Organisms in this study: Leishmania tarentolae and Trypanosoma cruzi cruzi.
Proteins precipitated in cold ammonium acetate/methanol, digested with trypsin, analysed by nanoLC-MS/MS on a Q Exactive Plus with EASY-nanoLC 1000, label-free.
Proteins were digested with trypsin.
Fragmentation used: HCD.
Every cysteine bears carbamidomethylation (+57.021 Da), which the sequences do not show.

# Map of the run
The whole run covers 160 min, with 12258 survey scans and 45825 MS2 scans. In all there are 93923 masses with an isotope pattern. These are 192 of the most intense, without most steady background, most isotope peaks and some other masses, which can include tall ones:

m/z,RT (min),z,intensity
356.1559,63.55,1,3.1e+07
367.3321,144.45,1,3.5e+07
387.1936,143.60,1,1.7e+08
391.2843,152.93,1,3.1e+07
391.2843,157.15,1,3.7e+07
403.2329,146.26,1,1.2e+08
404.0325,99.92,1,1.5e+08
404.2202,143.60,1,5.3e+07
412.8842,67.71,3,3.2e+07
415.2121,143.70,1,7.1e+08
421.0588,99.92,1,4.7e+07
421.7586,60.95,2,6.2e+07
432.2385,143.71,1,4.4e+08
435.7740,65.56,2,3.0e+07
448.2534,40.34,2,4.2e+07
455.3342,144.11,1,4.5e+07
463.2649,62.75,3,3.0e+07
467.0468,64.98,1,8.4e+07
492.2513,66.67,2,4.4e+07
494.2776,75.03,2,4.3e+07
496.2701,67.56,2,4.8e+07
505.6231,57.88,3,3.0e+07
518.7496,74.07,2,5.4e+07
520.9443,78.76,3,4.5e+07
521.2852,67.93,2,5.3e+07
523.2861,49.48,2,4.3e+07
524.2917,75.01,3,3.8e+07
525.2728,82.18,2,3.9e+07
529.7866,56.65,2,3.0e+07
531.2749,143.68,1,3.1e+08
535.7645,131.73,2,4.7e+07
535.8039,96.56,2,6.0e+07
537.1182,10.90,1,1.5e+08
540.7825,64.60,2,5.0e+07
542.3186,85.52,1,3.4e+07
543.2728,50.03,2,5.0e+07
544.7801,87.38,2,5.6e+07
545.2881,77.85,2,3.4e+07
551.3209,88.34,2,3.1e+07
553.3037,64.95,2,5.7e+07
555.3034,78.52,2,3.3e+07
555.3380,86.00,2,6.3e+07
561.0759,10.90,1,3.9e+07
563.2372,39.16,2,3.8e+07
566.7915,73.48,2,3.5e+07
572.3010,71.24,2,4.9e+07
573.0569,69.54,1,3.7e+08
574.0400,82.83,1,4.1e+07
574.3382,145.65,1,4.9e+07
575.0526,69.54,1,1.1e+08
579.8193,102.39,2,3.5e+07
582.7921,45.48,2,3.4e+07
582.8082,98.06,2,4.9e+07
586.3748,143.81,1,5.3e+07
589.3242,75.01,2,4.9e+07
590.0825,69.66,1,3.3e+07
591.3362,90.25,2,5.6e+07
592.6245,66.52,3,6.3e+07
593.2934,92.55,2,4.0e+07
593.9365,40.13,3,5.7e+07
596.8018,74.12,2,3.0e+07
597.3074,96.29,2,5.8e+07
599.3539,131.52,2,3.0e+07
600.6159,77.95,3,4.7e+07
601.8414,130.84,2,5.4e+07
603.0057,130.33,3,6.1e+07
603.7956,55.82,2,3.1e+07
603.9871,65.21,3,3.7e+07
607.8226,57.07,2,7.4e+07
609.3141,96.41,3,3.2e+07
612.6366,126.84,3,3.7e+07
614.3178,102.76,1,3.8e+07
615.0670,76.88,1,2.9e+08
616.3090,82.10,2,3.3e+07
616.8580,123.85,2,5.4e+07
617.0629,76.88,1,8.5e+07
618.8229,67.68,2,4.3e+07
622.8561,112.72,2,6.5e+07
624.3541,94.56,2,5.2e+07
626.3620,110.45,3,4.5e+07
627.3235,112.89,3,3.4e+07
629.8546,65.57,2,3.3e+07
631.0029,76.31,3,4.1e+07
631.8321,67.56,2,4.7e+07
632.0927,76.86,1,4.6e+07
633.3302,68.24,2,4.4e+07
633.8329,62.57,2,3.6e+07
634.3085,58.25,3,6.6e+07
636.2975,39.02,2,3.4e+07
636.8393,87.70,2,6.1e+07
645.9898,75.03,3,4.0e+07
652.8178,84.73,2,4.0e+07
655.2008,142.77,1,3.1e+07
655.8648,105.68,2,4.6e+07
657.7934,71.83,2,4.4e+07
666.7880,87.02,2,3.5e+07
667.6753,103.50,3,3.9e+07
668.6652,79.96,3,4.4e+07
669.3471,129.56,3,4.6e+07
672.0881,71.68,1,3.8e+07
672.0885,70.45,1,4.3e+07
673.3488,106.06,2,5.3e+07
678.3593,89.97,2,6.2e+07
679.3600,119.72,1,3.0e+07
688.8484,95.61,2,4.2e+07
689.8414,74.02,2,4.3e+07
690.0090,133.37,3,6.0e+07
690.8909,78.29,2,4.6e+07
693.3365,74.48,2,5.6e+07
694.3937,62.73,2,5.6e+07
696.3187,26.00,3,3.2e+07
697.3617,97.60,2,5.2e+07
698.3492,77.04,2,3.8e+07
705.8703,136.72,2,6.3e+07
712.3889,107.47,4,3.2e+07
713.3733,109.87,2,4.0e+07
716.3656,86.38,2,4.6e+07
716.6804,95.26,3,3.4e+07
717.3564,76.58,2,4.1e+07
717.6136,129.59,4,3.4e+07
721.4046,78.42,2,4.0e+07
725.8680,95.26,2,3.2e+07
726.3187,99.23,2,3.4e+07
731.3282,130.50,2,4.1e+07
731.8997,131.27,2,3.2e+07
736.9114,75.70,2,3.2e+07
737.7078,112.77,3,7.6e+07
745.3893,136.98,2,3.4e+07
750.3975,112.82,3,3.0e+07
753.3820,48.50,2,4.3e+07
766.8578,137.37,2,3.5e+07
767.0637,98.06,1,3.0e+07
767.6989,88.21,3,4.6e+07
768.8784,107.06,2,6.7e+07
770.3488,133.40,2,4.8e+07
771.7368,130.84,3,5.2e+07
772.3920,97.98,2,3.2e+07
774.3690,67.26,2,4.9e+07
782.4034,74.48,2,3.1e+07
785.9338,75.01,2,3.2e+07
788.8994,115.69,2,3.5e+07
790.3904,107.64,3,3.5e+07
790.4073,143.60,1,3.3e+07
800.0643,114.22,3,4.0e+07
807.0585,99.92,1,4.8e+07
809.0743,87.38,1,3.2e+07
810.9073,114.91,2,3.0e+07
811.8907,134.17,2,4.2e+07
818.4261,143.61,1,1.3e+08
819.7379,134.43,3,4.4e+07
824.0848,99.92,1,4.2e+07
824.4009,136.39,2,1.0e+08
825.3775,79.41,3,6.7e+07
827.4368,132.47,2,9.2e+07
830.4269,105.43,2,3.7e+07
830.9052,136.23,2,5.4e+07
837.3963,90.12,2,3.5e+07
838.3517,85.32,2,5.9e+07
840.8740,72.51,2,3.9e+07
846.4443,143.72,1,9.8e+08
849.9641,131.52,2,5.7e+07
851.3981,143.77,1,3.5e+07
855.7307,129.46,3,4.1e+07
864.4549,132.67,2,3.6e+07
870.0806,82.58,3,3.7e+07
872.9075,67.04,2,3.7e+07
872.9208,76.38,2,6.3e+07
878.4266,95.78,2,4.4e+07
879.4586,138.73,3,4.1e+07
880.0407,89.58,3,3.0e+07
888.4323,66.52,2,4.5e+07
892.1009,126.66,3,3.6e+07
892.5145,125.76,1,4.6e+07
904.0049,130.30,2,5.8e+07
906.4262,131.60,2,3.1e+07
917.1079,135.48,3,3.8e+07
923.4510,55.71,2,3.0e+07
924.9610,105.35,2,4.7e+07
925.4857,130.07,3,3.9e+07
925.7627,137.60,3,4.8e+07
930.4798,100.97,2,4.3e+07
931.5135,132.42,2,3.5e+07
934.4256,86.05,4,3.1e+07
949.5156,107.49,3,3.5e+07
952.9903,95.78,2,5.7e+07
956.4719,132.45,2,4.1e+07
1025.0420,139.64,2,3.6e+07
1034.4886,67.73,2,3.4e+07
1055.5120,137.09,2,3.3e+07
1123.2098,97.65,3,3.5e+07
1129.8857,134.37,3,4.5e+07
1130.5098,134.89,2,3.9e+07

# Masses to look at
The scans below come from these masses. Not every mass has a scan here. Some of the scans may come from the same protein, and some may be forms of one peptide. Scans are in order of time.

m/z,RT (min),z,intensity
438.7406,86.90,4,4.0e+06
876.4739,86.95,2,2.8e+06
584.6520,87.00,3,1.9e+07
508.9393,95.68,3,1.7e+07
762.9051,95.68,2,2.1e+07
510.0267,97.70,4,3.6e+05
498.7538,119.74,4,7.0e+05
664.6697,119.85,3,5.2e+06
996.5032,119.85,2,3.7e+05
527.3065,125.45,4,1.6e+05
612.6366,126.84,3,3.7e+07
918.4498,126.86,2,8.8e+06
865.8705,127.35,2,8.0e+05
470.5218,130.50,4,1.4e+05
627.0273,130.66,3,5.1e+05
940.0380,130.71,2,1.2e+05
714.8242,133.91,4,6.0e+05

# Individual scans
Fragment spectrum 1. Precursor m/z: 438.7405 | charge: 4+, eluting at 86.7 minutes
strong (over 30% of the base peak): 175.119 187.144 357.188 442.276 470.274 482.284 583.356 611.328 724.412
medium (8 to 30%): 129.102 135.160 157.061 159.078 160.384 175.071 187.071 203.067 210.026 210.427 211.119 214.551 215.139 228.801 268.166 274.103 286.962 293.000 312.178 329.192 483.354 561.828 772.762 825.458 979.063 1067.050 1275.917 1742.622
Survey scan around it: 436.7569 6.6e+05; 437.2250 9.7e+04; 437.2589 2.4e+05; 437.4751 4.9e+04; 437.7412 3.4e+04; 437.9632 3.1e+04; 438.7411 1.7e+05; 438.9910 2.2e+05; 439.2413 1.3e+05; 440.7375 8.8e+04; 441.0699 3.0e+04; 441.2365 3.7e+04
Suggested sequence: ARELLSDAATLEAVHR
Certainty: 99%
Protein: Uncharacterized protein (LtaPh_2706400, A0A640KK59)
Peak assignments: internal DA-CO 159.078, internal SD-CO 175.071, y1 175.119, internal DA 187.071, internal TL-CO 187.144, internal SD 203.067, b2-NH3 211.119, internal TL 215.139, internal SDA 274.103, y2 312.178, a3 329.192, b3 357.188, a4 442.276, b4 470.274, y4 482.284, b5 583.356, y5 611.328, y6 724.412, y7 825.458

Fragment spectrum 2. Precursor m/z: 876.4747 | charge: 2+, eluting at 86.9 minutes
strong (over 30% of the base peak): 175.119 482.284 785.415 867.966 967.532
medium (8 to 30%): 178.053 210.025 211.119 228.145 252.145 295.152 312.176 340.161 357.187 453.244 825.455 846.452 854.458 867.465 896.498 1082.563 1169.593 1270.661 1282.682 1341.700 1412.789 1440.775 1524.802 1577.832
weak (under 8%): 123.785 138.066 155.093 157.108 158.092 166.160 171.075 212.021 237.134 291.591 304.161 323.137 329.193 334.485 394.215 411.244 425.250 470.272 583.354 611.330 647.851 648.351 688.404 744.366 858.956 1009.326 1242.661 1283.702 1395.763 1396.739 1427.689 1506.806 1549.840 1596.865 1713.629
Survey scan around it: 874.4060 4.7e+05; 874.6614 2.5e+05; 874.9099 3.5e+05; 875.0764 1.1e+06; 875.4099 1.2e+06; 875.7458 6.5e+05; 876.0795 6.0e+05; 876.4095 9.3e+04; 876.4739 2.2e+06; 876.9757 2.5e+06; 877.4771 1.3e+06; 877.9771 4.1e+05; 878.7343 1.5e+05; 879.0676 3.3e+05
The same neutral mass as scan 1, at another charge and at about the same time. Recurring here: scan 1's b3, b4, b5, y1, y2, y4, y5 and y7.
Suggested sequence: ARELLSDAATLEAVHR
Certainty: 99%
Protein: Uncharacterized protein (LtaPh_2706400, A0A640KK59)
Peak assignments: y1-H2O 157.108, y1-NH3 158.092, y1 175.119, b2-NH3 211.119, b2 228.145, internal VH 237.134, y2-NH3 295.152, y2 312.176, a3 329.193, b3-NH3 340.161, b3 357.187, y3-NH3 394.215, y3 411.244, b4-NH3 453.244, b4 470.272, y4 482.284, b5 583.354, y5 611.330, b7 785.415, y7 825.455, parent-H2O++ 867.465, parent-NH3++ 867.966, y8 896.498, y9 967.532, y10 1082.563, y11 1169.593, a12 1242.661, b12 1270.661, y12 1282.682, b13 1341.700, y13 1395.763, b14 1440.775, y14-H2O 1506.806, y14 1524.802, a15 1549.840, b15 1577.832

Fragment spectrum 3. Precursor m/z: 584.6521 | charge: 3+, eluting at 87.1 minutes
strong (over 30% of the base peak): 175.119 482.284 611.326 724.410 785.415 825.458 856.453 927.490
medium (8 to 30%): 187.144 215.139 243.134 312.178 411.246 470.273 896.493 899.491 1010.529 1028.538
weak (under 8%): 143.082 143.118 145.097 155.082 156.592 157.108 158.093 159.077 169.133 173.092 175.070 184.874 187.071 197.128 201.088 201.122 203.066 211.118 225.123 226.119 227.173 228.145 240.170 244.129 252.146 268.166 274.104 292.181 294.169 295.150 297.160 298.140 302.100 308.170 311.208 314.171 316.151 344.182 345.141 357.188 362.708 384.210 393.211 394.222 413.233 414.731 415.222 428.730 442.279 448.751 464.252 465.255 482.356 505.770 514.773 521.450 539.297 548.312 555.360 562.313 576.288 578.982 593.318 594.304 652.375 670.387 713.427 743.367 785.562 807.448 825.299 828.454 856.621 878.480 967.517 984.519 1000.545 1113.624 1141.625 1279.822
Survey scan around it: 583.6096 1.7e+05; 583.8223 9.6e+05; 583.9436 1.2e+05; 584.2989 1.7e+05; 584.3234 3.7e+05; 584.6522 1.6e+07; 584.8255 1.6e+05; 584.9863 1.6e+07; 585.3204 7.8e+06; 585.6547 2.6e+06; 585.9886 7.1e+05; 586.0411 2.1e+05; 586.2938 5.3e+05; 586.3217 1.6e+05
The same neutral mass as scan 2, in a different charge state and at about the same time. The peaks in common include scan 2's b7, y1, y2, y3, y4, y5, y7 and y8.
Suggested sequence: ARELLSDAATLEAVHR
Certainty: 99%
Protein: Uncharacterized protein (LtaPh_2706400, A0A640KK59)
Peak assignments: internal AA 143.082, internal AT-CO 145.097, internal AT-H2O 155.082, y2++ 156.592, y1-H2O 157.108, y1-NH3 158.093, internal DA-CO 159.077, internal AT 173.092, internal SD-CO 175.070, y1 175.119, internal DA 187.071, internal TL-CO 187.144, internal TL-H2O 197.128, internal EA 201.088, internal LS 201.122, internal SD 203.066, b2-NH3 211.118, internal TL 215.139, internal EL-H2O 225.123, internal AAT-H2O 226.119, internal LL 227.173, b2 228.145, internal EL 243.134, internal AAT 244.129, internal SDA 274.104, b5++ 292.181, y2-H2O 294.169, y2-NH3 295.150, y5-H2O++ 297.160, internal LSD-H2O 298.140, internal AVH 308.170, y2 312.178, internal LEA 314.171, internal LSD 316.151, internal TLE 344.182, internal SDAA 345.141, b3 357.188, y6++ 362.708, b7-H2O++ 384.210, b7++ 393.211, y3-NH3 394.222, y3 411.246, y7++ 413.233, internal ATLE 415.222, b8++ 428.730, a4 442.279, y8++ 448.751, b9++ 464.252, y4-NH3 465.255, b4 470.273, y4 482.284, b10-H2O++ 505.770, b10++ 514.773, b11-H2O++ 562.313, y11-H2O++ 576.288, y5-H2O 593.318, y5-NH3 594.304, y5 611.326, b6-H2O 652.375, b6 670.387, y6 724.410, b7 785.415, y7-H2O 807.448, y7 825.458, a8 828.454, b8 856.453, y8-H2O 878.480, y8 896.493, a9 899.491, b9 927.490, a10 1000.545, b10-H2O 1010.529, b10 1028.538, a11 1113.624, b11 1141.625

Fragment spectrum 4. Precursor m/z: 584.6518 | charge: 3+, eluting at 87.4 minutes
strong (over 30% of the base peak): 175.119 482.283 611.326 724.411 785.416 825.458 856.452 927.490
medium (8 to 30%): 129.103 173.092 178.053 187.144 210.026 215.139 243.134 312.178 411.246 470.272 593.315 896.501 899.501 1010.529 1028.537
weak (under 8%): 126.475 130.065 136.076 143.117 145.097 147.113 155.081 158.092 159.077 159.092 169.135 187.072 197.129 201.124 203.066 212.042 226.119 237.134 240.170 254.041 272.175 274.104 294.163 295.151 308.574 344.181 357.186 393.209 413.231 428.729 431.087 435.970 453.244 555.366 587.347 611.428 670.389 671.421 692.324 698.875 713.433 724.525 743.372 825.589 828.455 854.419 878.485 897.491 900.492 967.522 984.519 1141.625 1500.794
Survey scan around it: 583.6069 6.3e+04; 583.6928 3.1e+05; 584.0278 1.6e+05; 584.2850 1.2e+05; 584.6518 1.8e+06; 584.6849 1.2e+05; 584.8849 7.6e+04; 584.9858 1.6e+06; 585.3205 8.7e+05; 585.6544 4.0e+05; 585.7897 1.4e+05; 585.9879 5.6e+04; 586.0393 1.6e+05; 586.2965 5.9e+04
Same neutral mass as scan 1, in a different charge state. Shared peaks include that scan's b3, b4, y1, y2, y4, y5, y6 and y7.
Suggested sequence: ARELLSDAATLEAVHR
Certainty: 99%
Protein: Uncharacterized protein (LtaPh_2706400, A0A640KK59)
Peak assignments: internal AT-CO 145.097, internal AT-H2O 155.081, y1-NH3 158.092, internal DA-CO 159.077, internal AT 173.092, y1 175.119, internal DA 187.072, internal TL-CO 187.144, internal TL-H2O 197.129, internal LS 201.124, internal SD 203.066, internal TL 215.139, internal VH 237.134, internal EL 243.134, internal SDA 274.104, y2-NH3 295.151, y2 312.178, internal TLE 344.181, b3 357.186, b7++ 393.209, y3 411.246, y7++ 413.231, b8++ 428.729, b4-NH3 453.244, b4 470.272, y4 482.283, y5-H2O 593.315, y5 611.326, b6 670.389, y6 724.411, b7 785.416, y7 825.458, a8 828.455, b8 856.452, y8-H2O 878.485, y8 896.501, a9 899.501, b9 927.490, b10-H2O 1010.529, b10 1028.537, b11 1141.625

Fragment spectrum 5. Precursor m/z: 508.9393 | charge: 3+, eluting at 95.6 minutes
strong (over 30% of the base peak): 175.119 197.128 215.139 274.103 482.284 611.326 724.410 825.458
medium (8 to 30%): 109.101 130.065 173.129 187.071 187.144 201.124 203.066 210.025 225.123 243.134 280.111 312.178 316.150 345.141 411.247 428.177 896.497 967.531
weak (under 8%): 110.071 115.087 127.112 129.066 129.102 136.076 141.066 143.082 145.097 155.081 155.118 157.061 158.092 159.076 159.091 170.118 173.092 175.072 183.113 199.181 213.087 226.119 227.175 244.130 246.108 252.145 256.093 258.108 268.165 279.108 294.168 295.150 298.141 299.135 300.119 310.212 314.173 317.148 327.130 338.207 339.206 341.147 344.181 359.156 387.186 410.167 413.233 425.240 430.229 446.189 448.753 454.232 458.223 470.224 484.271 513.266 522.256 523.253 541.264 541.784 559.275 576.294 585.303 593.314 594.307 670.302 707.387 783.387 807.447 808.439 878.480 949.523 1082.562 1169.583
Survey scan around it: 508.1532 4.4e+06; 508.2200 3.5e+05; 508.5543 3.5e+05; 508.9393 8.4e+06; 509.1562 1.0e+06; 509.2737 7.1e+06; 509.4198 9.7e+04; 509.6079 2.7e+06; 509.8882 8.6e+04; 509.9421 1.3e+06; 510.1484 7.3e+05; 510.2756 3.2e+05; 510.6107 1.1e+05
Against scan 1, this peptide measures about 227.14 Da lighter. Shared peaks include scan 1's y1, y2, y4, y5, y6 and y7. Shifted by that mass: that scan's b4 to 243.134 (b2 here).
Suggested sequence: ELLSDAATLEAVHR
Certainty: 99%
Protein: Uncharacterized protein (LtaPh_2706400, A0A640KK59)
Peak assignments: imm(H) 110.071, internal AA-CO 115.087, internal AA 143.082, internal AT-CO 145.097, internal AT-H2O 155.081, y1-NH3 158.092, internal DA-CO 159.076, internal AT 173.092, internal LS-CO 173.129, internal SD-CO 175.072, y1 175.119, internal LS-H2O 183.113, internal DA 187.071, internal LL-CO 199.181, internal LS 201.124, internal SD 203.066, a2 215.139, b2-H2O 225.123, internal AAT-H2O 226.119, internal LL 227.175, b2 243.134, internal AAT 244.130, internal SDA-H2O 256.093, internal DAA 258.108, internal SDA 274.103, y2-H2O 294.168, y2-NH3 295.150, internal LSD-H2O 298.141, y2 312.178, internal LEA 314.173, internal LSD 316.150, b3-H2O 338.207, internal TLE 344.181, internal SDAA 345.141, internal DAAT 359.156, internal LSDA 387.186, y3 411.247, y7++ 413.233, b4-H2O 425.240, y8++ 448.753, y4 482.284, y9++ 484.271, y10++ 541.784, y11-H2O++ 576.294, y11++ 585.303, y5-H2O 593.314, y5 611.326, y6-NH3 707.387, y6 724.410, b8-H2O 783.387, y7-H2O 807.447, y7-NH3 808.439, y7 825.458, y8-H2O 878.480, y8 896.497, y9-H2O 949.523, y9 967.531, y10 1082.562, y11 1169.583

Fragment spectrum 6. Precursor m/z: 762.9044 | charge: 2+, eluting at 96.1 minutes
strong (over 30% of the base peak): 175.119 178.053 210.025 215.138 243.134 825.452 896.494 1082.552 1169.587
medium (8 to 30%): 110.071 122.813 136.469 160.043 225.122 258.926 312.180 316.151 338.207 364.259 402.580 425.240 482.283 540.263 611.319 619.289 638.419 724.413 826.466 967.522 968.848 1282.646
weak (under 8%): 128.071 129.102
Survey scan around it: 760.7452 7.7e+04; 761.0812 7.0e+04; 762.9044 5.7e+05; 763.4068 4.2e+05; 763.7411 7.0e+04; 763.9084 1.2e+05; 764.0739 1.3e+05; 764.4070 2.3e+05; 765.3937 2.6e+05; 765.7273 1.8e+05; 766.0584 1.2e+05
Same neutral mass as scan 5, in a different charge state. Recurring here: scan 5's y4, y5, y6, y7, y8, y9, y10 and y11.
Suggested sequence: ELLSDAATLEAVHR
Certainty: 99%
Protein: Uncharacterized protein (LtaPh_2706400, A0A640KK59)
Peak assignments: imm(H) 110.071, y1 175.119, a2 215.138, b2-H2O 225.122, b2 243.134, y2 312.180, internal LSD 316.151, b3-H2O 338.207, b4-H2O 425.240, y4 482.283, b5-H2O 540.263, y5 611.319, y6 724.413, y7 825.452, y8 896.494, y9 967.522, y10 1082.552, y11 1169.587

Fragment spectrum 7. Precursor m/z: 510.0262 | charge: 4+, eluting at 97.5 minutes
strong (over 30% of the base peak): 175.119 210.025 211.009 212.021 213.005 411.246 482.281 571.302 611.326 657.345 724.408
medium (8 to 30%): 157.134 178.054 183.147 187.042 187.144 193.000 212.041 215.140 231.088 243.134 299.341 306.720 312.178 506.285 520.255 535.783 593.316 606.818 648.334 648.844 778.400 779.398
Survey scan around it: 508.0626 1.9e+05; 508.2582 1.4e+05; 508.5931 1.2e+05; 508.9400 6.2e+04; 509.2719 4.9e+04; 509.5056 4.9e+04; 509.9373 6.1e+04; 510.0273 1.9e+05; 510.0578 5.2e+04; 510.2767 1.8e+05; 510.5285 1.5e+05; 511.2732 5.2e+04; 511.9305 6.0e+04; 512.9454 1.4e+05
Compared with scan 2, the neutral mass is about 285.14 Da heavier. The peaks in common include that scan's y1, y2, y3, y4 and y5.
Suggested sequence: ERARELLSDAATLEAVHR
Certainty: 99%
Protein: Uncharacterized protein (LtaPh_2706400, A0A640KK59)
Peak assignments: y1 175.119, internal TL-CO 187.144, internal TL 215.140, internal EL 243.134, y2 312.178, y3 411.246, y4 482.281, b9++ 535.783, b10++ 571.302, y5-H2O 593.316, b11++ 606.818, y5 611.326, b12-H2O++ 648.334, b12++ 657.345, y6 724.408, b14++ 778.400

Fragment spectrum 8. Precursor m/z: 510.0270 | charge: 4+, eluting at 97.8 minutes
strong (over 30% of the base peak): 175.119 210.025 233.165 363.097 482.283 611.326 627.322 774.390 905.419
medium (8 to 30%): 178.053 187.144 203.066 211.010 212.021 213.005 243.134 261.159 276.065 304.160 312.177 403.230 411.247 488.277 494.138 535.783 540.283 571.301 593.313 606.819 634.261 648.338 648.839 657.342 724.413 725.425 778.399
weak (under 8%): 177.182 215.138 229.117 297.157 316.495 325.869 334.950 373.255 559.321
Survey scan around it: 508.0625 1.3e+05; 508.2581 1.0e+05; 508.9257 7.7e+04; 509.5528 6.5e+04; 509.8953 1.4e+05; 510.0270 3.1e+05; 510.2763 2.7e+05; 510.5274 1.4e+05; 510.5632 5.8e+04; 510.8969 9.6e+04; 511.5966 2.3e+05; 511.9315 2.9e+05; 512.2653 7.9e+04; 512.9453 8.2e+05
The same precursor as scan 7 and at about the same time. The peaks in common include that scan's b11++, b12++, y1, y2, y3, y4, y5 and y6.
Suggested sequence: ERARELLSDAATLEAVHR
Certainty: 99%
Protein: Uncharacterized protein (LtaPh_2706400, A0A640KK59)
Peak assignments: y1 175.119, y5-H2O++ 297.157, y2 312.177, y3 411.247, y4 482.283, b9++ 535.783, b10++ 571.301, y5-H2O 593.313, b11++ 606.819, y5 611.326, b12-H2O++ 648.338, b12-H2O++ 13C 648.839, b12++ 657.342, y6 724.413

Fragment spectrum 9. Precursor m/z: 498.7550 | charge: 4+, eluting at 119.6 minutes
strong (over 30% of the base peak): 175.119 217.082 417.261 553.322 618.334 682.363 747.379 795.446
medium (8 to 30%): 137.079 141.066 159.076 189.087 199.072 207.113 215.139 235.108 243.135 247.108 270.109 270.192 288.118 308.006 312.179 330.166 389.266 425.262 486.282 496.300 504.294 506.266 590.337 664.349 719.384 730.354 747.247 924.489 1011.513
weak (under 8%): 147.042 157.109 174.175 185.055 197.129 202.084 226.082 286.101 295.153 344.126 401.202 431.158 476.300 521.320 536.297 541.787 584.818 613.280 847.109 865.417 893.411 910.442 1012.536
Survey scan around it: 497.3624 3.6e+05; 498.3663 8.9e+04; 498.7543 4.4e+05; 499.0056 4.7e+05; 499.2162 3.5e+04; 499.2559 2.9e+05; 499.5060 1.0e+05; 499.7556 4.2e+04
Suggested sequence: RLFSNEYASEIEGALHR
Certainty: 99%
Protein: Uncharacterized protein (LtaPh_2706400, A0A640KK59)
Peak assignments: internal AS-H2O 141.066, y1-H2O 157.109, internal AS 159.076, y1 175.119, internal SE-CO 189.087, internal SE-H2O 199.072, internal SN 202.084, internal FS-CO 207.113, internal EI-CO 215.139, internal SE 217.082, internal FS 235.108, internal EI 243.135, internal ASE-H2O 270.109, b2 270.192, internal ASE 288.118, y2-NH3 295.153, y2 312.179, internal SEI 330.166, a3 389.266, internal ASEI 401.202, b3 417.261, y3 425.262, a4 476.300, b4-H2O 486.282, y4 496.300, b4 504.294, y9++ 506.266, y5-NH3 536.297, y10++ 541.787, y5 553.322, a5 590.337, b5 618.334, y6-H2O 664.349, y6 682.363, a6 719.384, b6-NH3 730.354, b6 747.379, y7 795.446, b7-NH3 893.411, b7 910.442, y8 924.489, y9 1011.513

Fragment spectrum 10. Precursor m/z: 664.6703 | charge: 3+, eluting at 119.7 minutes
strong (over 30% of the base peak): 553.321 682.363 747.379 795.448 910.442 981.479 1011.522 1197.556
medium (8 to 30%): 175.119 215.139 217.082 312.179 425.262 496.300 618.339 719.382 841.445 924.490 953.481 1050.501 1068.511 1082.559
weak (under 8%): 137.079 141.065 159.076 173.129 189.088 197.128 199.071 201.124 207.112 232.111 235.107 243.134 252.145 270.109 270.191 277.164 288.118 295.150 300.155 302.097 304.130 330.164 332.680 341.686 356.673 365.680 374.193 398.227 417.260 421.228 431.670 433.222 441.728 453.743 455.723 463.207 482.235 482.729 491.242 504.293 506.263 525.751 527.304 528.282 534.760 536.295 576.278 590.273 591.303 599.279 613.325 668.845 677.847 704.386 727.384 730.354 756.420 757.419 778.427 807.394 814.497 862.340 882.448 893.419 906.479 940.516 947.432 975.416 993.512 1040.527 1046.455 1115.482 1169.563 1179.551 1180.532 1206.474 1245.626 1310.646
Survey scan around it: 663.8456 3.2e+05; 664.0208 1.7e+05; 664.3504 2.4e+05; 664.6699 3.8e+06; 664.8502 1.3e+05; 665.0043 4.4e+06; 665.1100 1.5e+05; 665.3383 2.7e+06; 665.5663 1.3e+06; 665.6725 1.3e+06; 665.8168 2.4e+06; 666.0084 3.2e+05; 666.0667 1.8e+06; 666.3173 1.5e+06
Same neutral mass as scan 9, in a different charge state and at about the same time. The peaks in common include scan 9's y3, y4, y5, y6, y7, y8, y9 and y9++.
Suggested sequence: RLFSNEYASEIEGALHR
Certainty: 99%
Protein: Uncharacterized protein (LtaPh_2706400, A0A640KK59)
Peak assignments: internal AS-H2O 141.065, internal AS 159.076, y1 175.119, internal SE-CO 189.088, internal SE-H2O 199.071, internal FS-CO 207.112, internal EI-CO 215.139, internal SE 217.082, internal FS 235.107, internal EI 243.134, internal ASE-H2O 270.109, b2 270.191, y5++ 277.164, internal ASE 288.118, y2-NH3 295.150, internal IEG 300.155, y2 312.179, internal SEI 330.164, y6-H2O++ 332.680, y6++ 341.686, b6-NH3++ 365.680, b6++ 374.193, y7++ 398.227, b3 417.260, y3 425.262, y8-H2O++ 453.743, b7++ 455.723, b8-H2O++ 482.235, b8-NH3++ 482.729, b8++ 491.242, y4 496.300, b4 504.293, y9++ 506.263, b9-H2O++ 525.751, b9++ 534.760, y5-NH3 536.295, y5 553.321, b10-H2O++ 590.273, b10++ 599.279, b5 618.339, y6 682.363, a6 719.382, b6-NH3 730.354, b6 747.379, y7-NH3 778.427, y7 795.448, a7 882.448, b7-NH3 893.419, y8-H2O 906.479, b7 910.442, y8 924.490, a8 953.481, b8 981.479, y9-H2O 993.512, y9 1011.522, b9-H2O 1050.501, b9 1068.511, y10 1082.559, a10 1169.563, b10-H2O 1179.551, b10-NH3 1180.532, b10 1197.556, y11 1245.626, b11 1310.646
Likely also present: FFAHDEDLACVEGDLVHIKQCR (4+, m/z 665.57): y3 463.207, y4 591.303, y5 704.386, y6 841.445, b7 862.340, y7 940.516, b8 975.416, b9 1046.455

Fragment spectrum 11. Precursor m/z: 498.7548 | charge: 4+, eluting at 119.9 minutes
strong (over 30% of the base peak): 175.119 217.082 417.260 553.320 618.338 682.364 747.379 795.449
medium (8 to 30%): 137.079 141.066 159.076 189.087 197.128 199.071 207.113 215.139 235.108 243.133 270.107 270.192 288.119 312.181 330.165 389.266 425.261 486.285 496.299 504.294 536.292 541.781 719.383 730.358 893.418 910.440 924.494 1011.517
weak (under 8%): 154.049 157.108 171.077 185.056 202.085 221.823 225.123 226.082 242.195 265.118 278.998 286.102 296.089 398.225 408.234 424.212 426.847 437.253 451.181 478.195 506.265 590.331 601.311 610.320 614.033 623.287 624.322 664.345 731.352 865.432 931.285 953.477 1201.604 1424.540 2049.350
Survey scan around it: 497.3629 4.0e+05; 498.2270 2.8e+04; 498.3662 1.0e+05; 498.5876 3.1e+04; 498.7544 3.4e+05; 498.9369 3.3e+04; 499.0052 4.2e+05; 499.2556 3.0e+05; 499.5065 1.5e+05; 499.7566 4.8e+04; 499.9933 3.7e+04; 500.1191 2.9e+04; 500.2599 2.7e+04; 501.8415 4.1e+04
Same precursor as scan 9 and at about the same time. The peaks in common include that scan's y4, y5, y6, y7, y8, y9, y9++ and y10++.
Suggested sequence: RLFSNEYASEIEGALHR
Certainty: 99%
Protein: Uncharacterized protein (LtaPh_2706400, A0A640KK59)
Peak assignments: internal AS-H2O 141.066, y1-H2O 157.108, internal AS 159.076, y1 175.119, internal SE-CO 189.087, internal SE-H2O 199.071, internal FS-CO 207.113, internal EI-CO 215.139, internal SE 217.082, internal EI-H2O 225.123, internal FS 235.108, a2 242.195, internal EI 243.133, internal ASE-H2O 270.107, b2 270.192, internal ASE 288.119, y2 312.181, internal SEI 330.165, a3 389.266, y7++ 398.225, y3-NH3 408.234, b3 417.260, y3 425.261, internal EYAS 451.181, internal FSNE 478.195, b4-H2O 486.285, y4 496.299, b4 504.294, y9++ 506.265, y5-NH3 536.292, y10++ 541.781, y5 553.320, b5-NH3 601.311, b5 618.338, y6-H2O 664.345, y6 682.364, a6 719.383, b6-NH3 730.358, b6 747.379, y7 795.449, b7-NH3 893.418, b7 910.440, y8 924.494, y9 1011.517

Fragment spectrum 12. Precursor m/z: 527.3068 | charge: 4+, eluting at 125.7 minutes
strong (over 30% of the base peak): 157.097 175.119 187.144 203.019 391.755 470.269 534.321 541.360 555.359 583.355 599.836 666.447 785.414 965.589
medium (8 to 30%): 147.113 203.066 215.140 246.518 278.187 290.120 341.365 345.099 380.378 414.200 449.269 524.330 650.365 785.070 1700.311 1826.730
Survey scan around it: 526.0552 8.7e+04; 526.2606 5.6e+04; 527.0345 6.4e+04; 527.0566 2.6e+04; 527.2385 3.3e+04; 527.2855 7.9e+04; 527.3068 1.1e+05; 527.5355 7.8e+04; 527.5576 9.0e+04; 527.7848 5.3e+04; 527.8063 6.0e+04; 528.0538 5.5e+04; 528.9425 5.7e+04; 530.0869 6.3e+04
Against scan 2, the neutral mass is about 354.26 Da heavier. Shared peaks include that scan's b4, b5 and b7. Shifted by that mass: that scan's y2 to 666.447 (y5 here), y5 to 965.589 (y8 here).
Suggested sequence: ARELLSDAATLEAVHRLLK
Certainty: 90%
Protein: Uncharacterized protein (LtaPh_2706400, A0A640KK59)
Peak assignments: y1 147.113, y3++ 187.144, b4 470.269, a5 555.359, b5 583.355, y5 666.447, b7 785.414, y8 965.589

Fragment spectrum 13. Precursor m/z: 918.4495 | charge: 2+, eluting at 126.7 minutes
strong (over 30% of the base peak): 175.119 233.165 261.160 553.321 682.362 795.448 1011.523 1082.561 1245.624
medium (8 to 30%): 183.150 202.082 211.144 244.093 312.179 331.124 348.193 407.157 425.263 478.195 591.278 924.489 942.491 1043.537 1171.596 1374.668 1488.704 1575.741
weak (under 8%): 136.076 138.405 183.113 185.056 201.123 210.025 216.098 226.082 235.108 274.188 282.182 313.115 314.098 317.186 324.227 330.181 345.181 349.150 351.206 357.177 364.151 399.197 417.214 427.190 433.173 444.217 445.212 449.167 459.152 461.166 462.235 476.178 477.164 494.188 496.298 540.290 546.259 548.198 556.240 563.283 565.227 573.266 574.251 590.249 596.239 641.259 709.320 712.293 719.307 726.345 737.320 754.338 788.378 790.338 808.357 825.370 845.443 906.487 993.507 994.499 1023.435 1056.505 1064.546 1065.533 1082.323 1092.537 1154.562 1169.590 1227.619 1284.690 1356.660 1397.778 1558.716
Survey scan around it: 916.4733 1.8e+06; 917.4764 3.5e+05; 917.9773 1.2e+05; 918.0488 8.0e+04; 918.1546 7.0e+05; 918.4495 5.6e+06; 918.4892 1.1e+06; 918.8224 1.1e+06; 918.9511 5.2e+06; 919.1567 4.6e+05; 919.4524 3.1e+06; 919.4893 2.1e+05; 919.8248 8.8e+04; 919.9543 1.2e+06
Against scan 10, the neutral mass is about 156.10 Da lighter. Recurring here: that scan's y4, y5, y6, y7, y8, y9, y10 and y11. Shifted by that mass: that scan's b3 to 261.160 (b2 here), b4 to 348.193 (b3 here), b5 to 462.235 (b4 here), b6 to 591.278 (b5 here), b7 to 754.338 (b6 here).
Suggested sequence: LFSNEYASEIEGALHR
Certainty: 99%
Protein: Uncharacterized protein (LtaPh_2706400, A0A640KK59)
Peak assignments: imm(Y) 136.076, y1 175.119, internal SN 202.082, internal NE-CO 216.098, internal NE-H2O 226.082, a2 233.165, internal FS 235.108, internal NE 244.093, b2 261.160, y2 312.179, internal SNE-H2O 313.115, b3-H2O 330.181, internal SNE 331.124, b3 348.193, internal FSN 349.150, internal EYA 364.151, internal NEY 407.157, y3 425.263, b4-NH3 445.212, b4 462.235, internal FSNE 478.195, internal SNEY 494.188, y4 496.298, y5 553.321, a5 563.283, b5-H2O 573.266, b5-NH3 574.251, b5 591.278, y6 682.362, a6 726.345, b6-NH3 737.320, b6 754.338, y14++ 788.378, y7 795.448, b7-NH3 808.357, y8-H2O 906.487, y8 924.489, y9-H2O 993.507, y9-NH3 994.499, y9 1011.523, b9-H2O 1023.435, y10-H2O 1064.546, y10-NH3 1065.533, y10 1082.561, y11-H2O 1227.619, y11 1245.624, y12-H2O 1356.660, y12 1374.668, y13 1488.704, y14-NH3 1558.716, y14 1575.741
Likely also present: LSVPLLSECAGEVLIQTPPAHHEVR (3+, m/z 918.15): b2 201.123, y2 274.188, y4 540.290, y7 845.443, y8 942.491, y9 1043.537, y10 1171.596, y11 1284.690

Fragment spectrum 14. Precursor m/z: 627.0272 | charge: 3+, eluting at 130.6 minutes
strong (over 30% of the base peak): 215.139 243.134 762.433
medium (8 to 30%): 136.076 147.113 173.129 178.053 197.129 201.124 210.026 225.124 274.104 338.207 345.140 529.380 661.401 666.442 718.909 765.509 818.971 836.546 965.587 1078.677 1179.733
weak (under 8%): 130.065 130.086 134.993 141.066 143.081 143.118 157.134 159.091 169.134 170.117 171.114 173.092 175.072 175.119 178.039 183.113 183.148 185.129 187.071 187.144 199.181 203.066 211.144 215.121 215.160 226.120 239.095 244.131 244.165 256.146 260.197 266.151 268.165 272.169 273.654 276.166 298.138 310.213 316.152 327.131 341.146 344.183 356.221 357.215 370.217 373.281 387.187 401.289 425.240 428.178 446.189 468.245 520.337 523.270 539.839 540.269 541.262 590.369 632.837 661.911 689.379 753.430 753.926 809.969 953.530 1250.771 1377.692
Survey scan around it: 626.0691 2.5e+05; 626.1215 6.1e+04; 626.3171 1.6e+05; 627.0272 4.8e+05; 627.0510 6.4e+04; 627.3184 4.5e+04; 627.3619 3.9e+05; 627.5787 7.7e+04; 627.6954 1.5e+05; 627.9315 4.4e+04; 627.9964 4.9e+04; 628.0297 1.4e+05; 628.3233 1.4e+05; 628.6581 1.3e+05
Against scan 12, this peptide measures about 227.14 Da lighter. Shared peaks include scan 12's y1, y3++, y5 and y8. Shifted by that mass: that scan's b4 to 243.134 (b2 here), b5 to 356.221 (b3 here).
Suggested sequence: ELLSDAATLEAVHRLLK
Certainty: 99%
Protein: Uncharacterized protein (LtaPh_2706400, A0A640KK59)
Peak assignments: y1-NH3 130.086, internal AA 143.081, internal AV-CO 143.118, y1 147.113, internal AV 171.114, internal AT 173.092, internal LS-CO 173.129, internal SD-CO 175.072, internal LS-H2O 183.113, internal DA 187.071, y3++ 187.144, internal LS 201.124, internal SD 203.066, a2 215.139, b2-H2O 225.124, internal AAT-H2O 226.120, b2 243.134, internal AAT 244.131, y2 260.197, internal SDA 274.104, internal LSD-H2O 298.138, internal LSD 316.152, b3-H2O 338.207, internal TLE 344.183, internal SDAA 345.140, b3 356.221, internal AATL 357.215, y3 373.281, internal LSDA 387.187, b4-H2O 425.240, internal HRLL 520.337, y4 529.380, y9++ 539.839, b5-H2O 540.269, y10++ 590.369, y12++ 661.401, y5 666.442, y13++ 718.909, y14-H2O++ 753.430, y14-NH3++ 753.926, y14++ 762.433, y6 765.509, y15-H2O++ 809.969, y15++ 818.971, y7 836.546, y8 965.587, y9 1078.677, y10 1179.733, y11 1250.771

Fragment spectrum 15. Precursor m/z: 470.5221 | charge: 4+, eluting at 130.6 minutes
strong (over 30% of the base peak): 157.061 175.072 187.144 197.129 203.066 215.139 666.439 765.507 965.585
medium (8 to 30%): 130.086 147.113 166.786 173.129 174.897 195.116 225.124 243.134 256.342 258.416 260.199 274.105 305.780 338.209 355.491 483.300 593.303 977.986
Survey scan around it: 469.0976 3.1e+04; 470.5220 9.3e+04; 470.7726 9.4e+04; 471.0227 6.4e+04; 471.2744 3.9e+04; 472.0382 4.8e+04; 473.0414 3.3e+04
The same neutral mass as scan 14, in a different charge state and at about the same time. Recurring here: that scan's b2, y1, y2, y3++, y5, y6 and y8.
Suggested sequence: ELLSDAATLEAVHRLLK
Certainty: 90%
Protein: Uncharacterized protein (LtaPh_2706400, A0A640KK59)
Peak assignments: y1-NH3 130.086, y1 147.113, internal SD-CO 175.072, y3++ 187.144, internal SD 203.066, a2 215.139, b2-H2O 225.124, b2 243.134, y2 260.199, internal SDA 274.105, b3-H2O 338.209, y8++ 483.300, y5 666.439, y6 765.507, y8 965.585

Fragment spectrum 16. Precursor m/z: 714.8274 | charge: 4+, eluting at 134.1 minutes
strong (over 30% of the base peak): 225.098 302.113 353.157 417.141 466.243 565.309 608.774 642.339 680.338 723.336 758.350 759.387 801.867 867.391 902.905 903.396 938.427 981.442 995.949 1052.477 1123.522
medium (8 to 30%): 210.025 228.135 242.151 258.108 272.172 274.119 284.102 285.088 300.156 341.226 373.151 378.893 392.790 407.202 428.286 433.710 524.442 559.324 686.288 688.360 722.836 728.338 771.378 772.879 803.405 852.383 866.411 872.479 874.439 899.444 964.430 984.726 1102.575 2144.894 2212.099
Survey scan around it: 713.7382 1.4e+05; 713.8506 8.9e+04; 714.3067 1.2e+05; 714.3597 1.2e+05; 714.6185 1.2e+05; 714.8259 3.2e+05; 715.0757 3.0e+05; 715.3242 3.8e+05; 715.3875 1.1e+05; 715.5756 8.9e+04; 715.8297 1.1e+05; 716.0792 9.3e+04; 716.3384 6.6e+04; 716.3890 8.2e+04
Suggested sequence: SHQLVDWDAAMSAIDWSHCWRER
Certainty: 99%
Protein: Uncharacterized protein (LtaPh_2706400, A0A640KK59)
Peak assignments: b2 225.098, internal QL 242.151, internal DAA 258.108, internal WS 274.119, internal AID 300.156, internal DW 302.113, b3 353.157, internal WDA 373.151, internal DWD 417.141, b7++ 433.710, b4 466.243, b5 565.309, y8++ 608.774, b6 680.338, y10++ 722.836, y10++ 13C 723.336, y11++ 758.350, y12++ 801.867, b7 866.411, y13++ 867.391, y14++ 902.905, y15++ 938.427, b8-NH3 964.430, b8 981.442, y16++ 995.949, b9 1052.477, b10 1123.522

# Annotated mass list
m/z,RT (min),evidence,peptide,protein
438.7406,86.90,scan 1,ARELLSDAATLEAVHR,Uncharacterized protein (A0A640KK59)
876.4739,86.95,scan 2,ARELLSDAATLEAVHR,Uncharacterized protein (A0A640KK59)
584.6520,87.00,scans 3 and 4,ARELLSDAATLEAVHR,Uncharacterized protein (A0A640KK59)
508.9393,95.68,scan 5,ELLSDAATLEAVHR,Uncharacterized protein (A0A640KK59)
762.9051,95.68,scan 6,ELLSDAATLEAVHR,Uncharacterized protein (A0A640KK59)
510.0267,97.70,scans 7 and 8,ERARELLSDAATLEAVHR,Uncharacterized protein (A0A640KK59)
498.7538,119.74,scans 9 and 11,RLFSNEYASEIEGALHR,Uncharacterized protein (A0A640KK59)
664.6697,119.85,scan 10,RLFSNEYASEIEGALHR,Uncharacterized protein (A0A640KK59)
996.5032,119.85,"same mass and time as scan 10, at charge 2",RLFSNEYASEIEGALHR,Uncharacterized protein (A0A640KK59)
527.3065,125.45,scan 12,ARELLSDAATLEAVHRLLK,Uncharacterized protein (A0A640KK59)
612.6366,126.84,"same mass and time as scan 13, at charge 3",LFSNEYASEIEGALHR,Uncharacterized protein (A0A640KK59)
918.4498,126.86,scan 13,LFSNEYASEIEGALHR,Uncharacterized protein (A0A640KK59)
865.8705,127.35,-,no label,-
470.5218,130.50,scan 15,ELLSDAATLEAVHRLLK,Uncharacterized protein (A0A640KK59)
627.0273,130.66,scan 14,ELLSDAATLEAVHRLLK,Uncharacterized protein (A0A640KK59)
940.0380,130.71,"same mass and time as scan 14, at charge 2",ELLSDAATLEAVHRLLK,Uncharacterized protein (A0A640KK59)
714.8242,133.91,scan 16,SHQLVDWDAAMSAIDWSHCWRER,Uncharacterized protein (A0A640KK59)

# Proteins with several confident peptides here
- Scans 1, 2, 3, 4, 5, 6, 7, 8, 9, 10, 11, 12, 13, 14, 15 and 16: 8 peptides of Uncharacterized protein (LtaPh_2706400, A0A640KK59). These scans cover residues 477-518 and 529-545 of its 891 residues.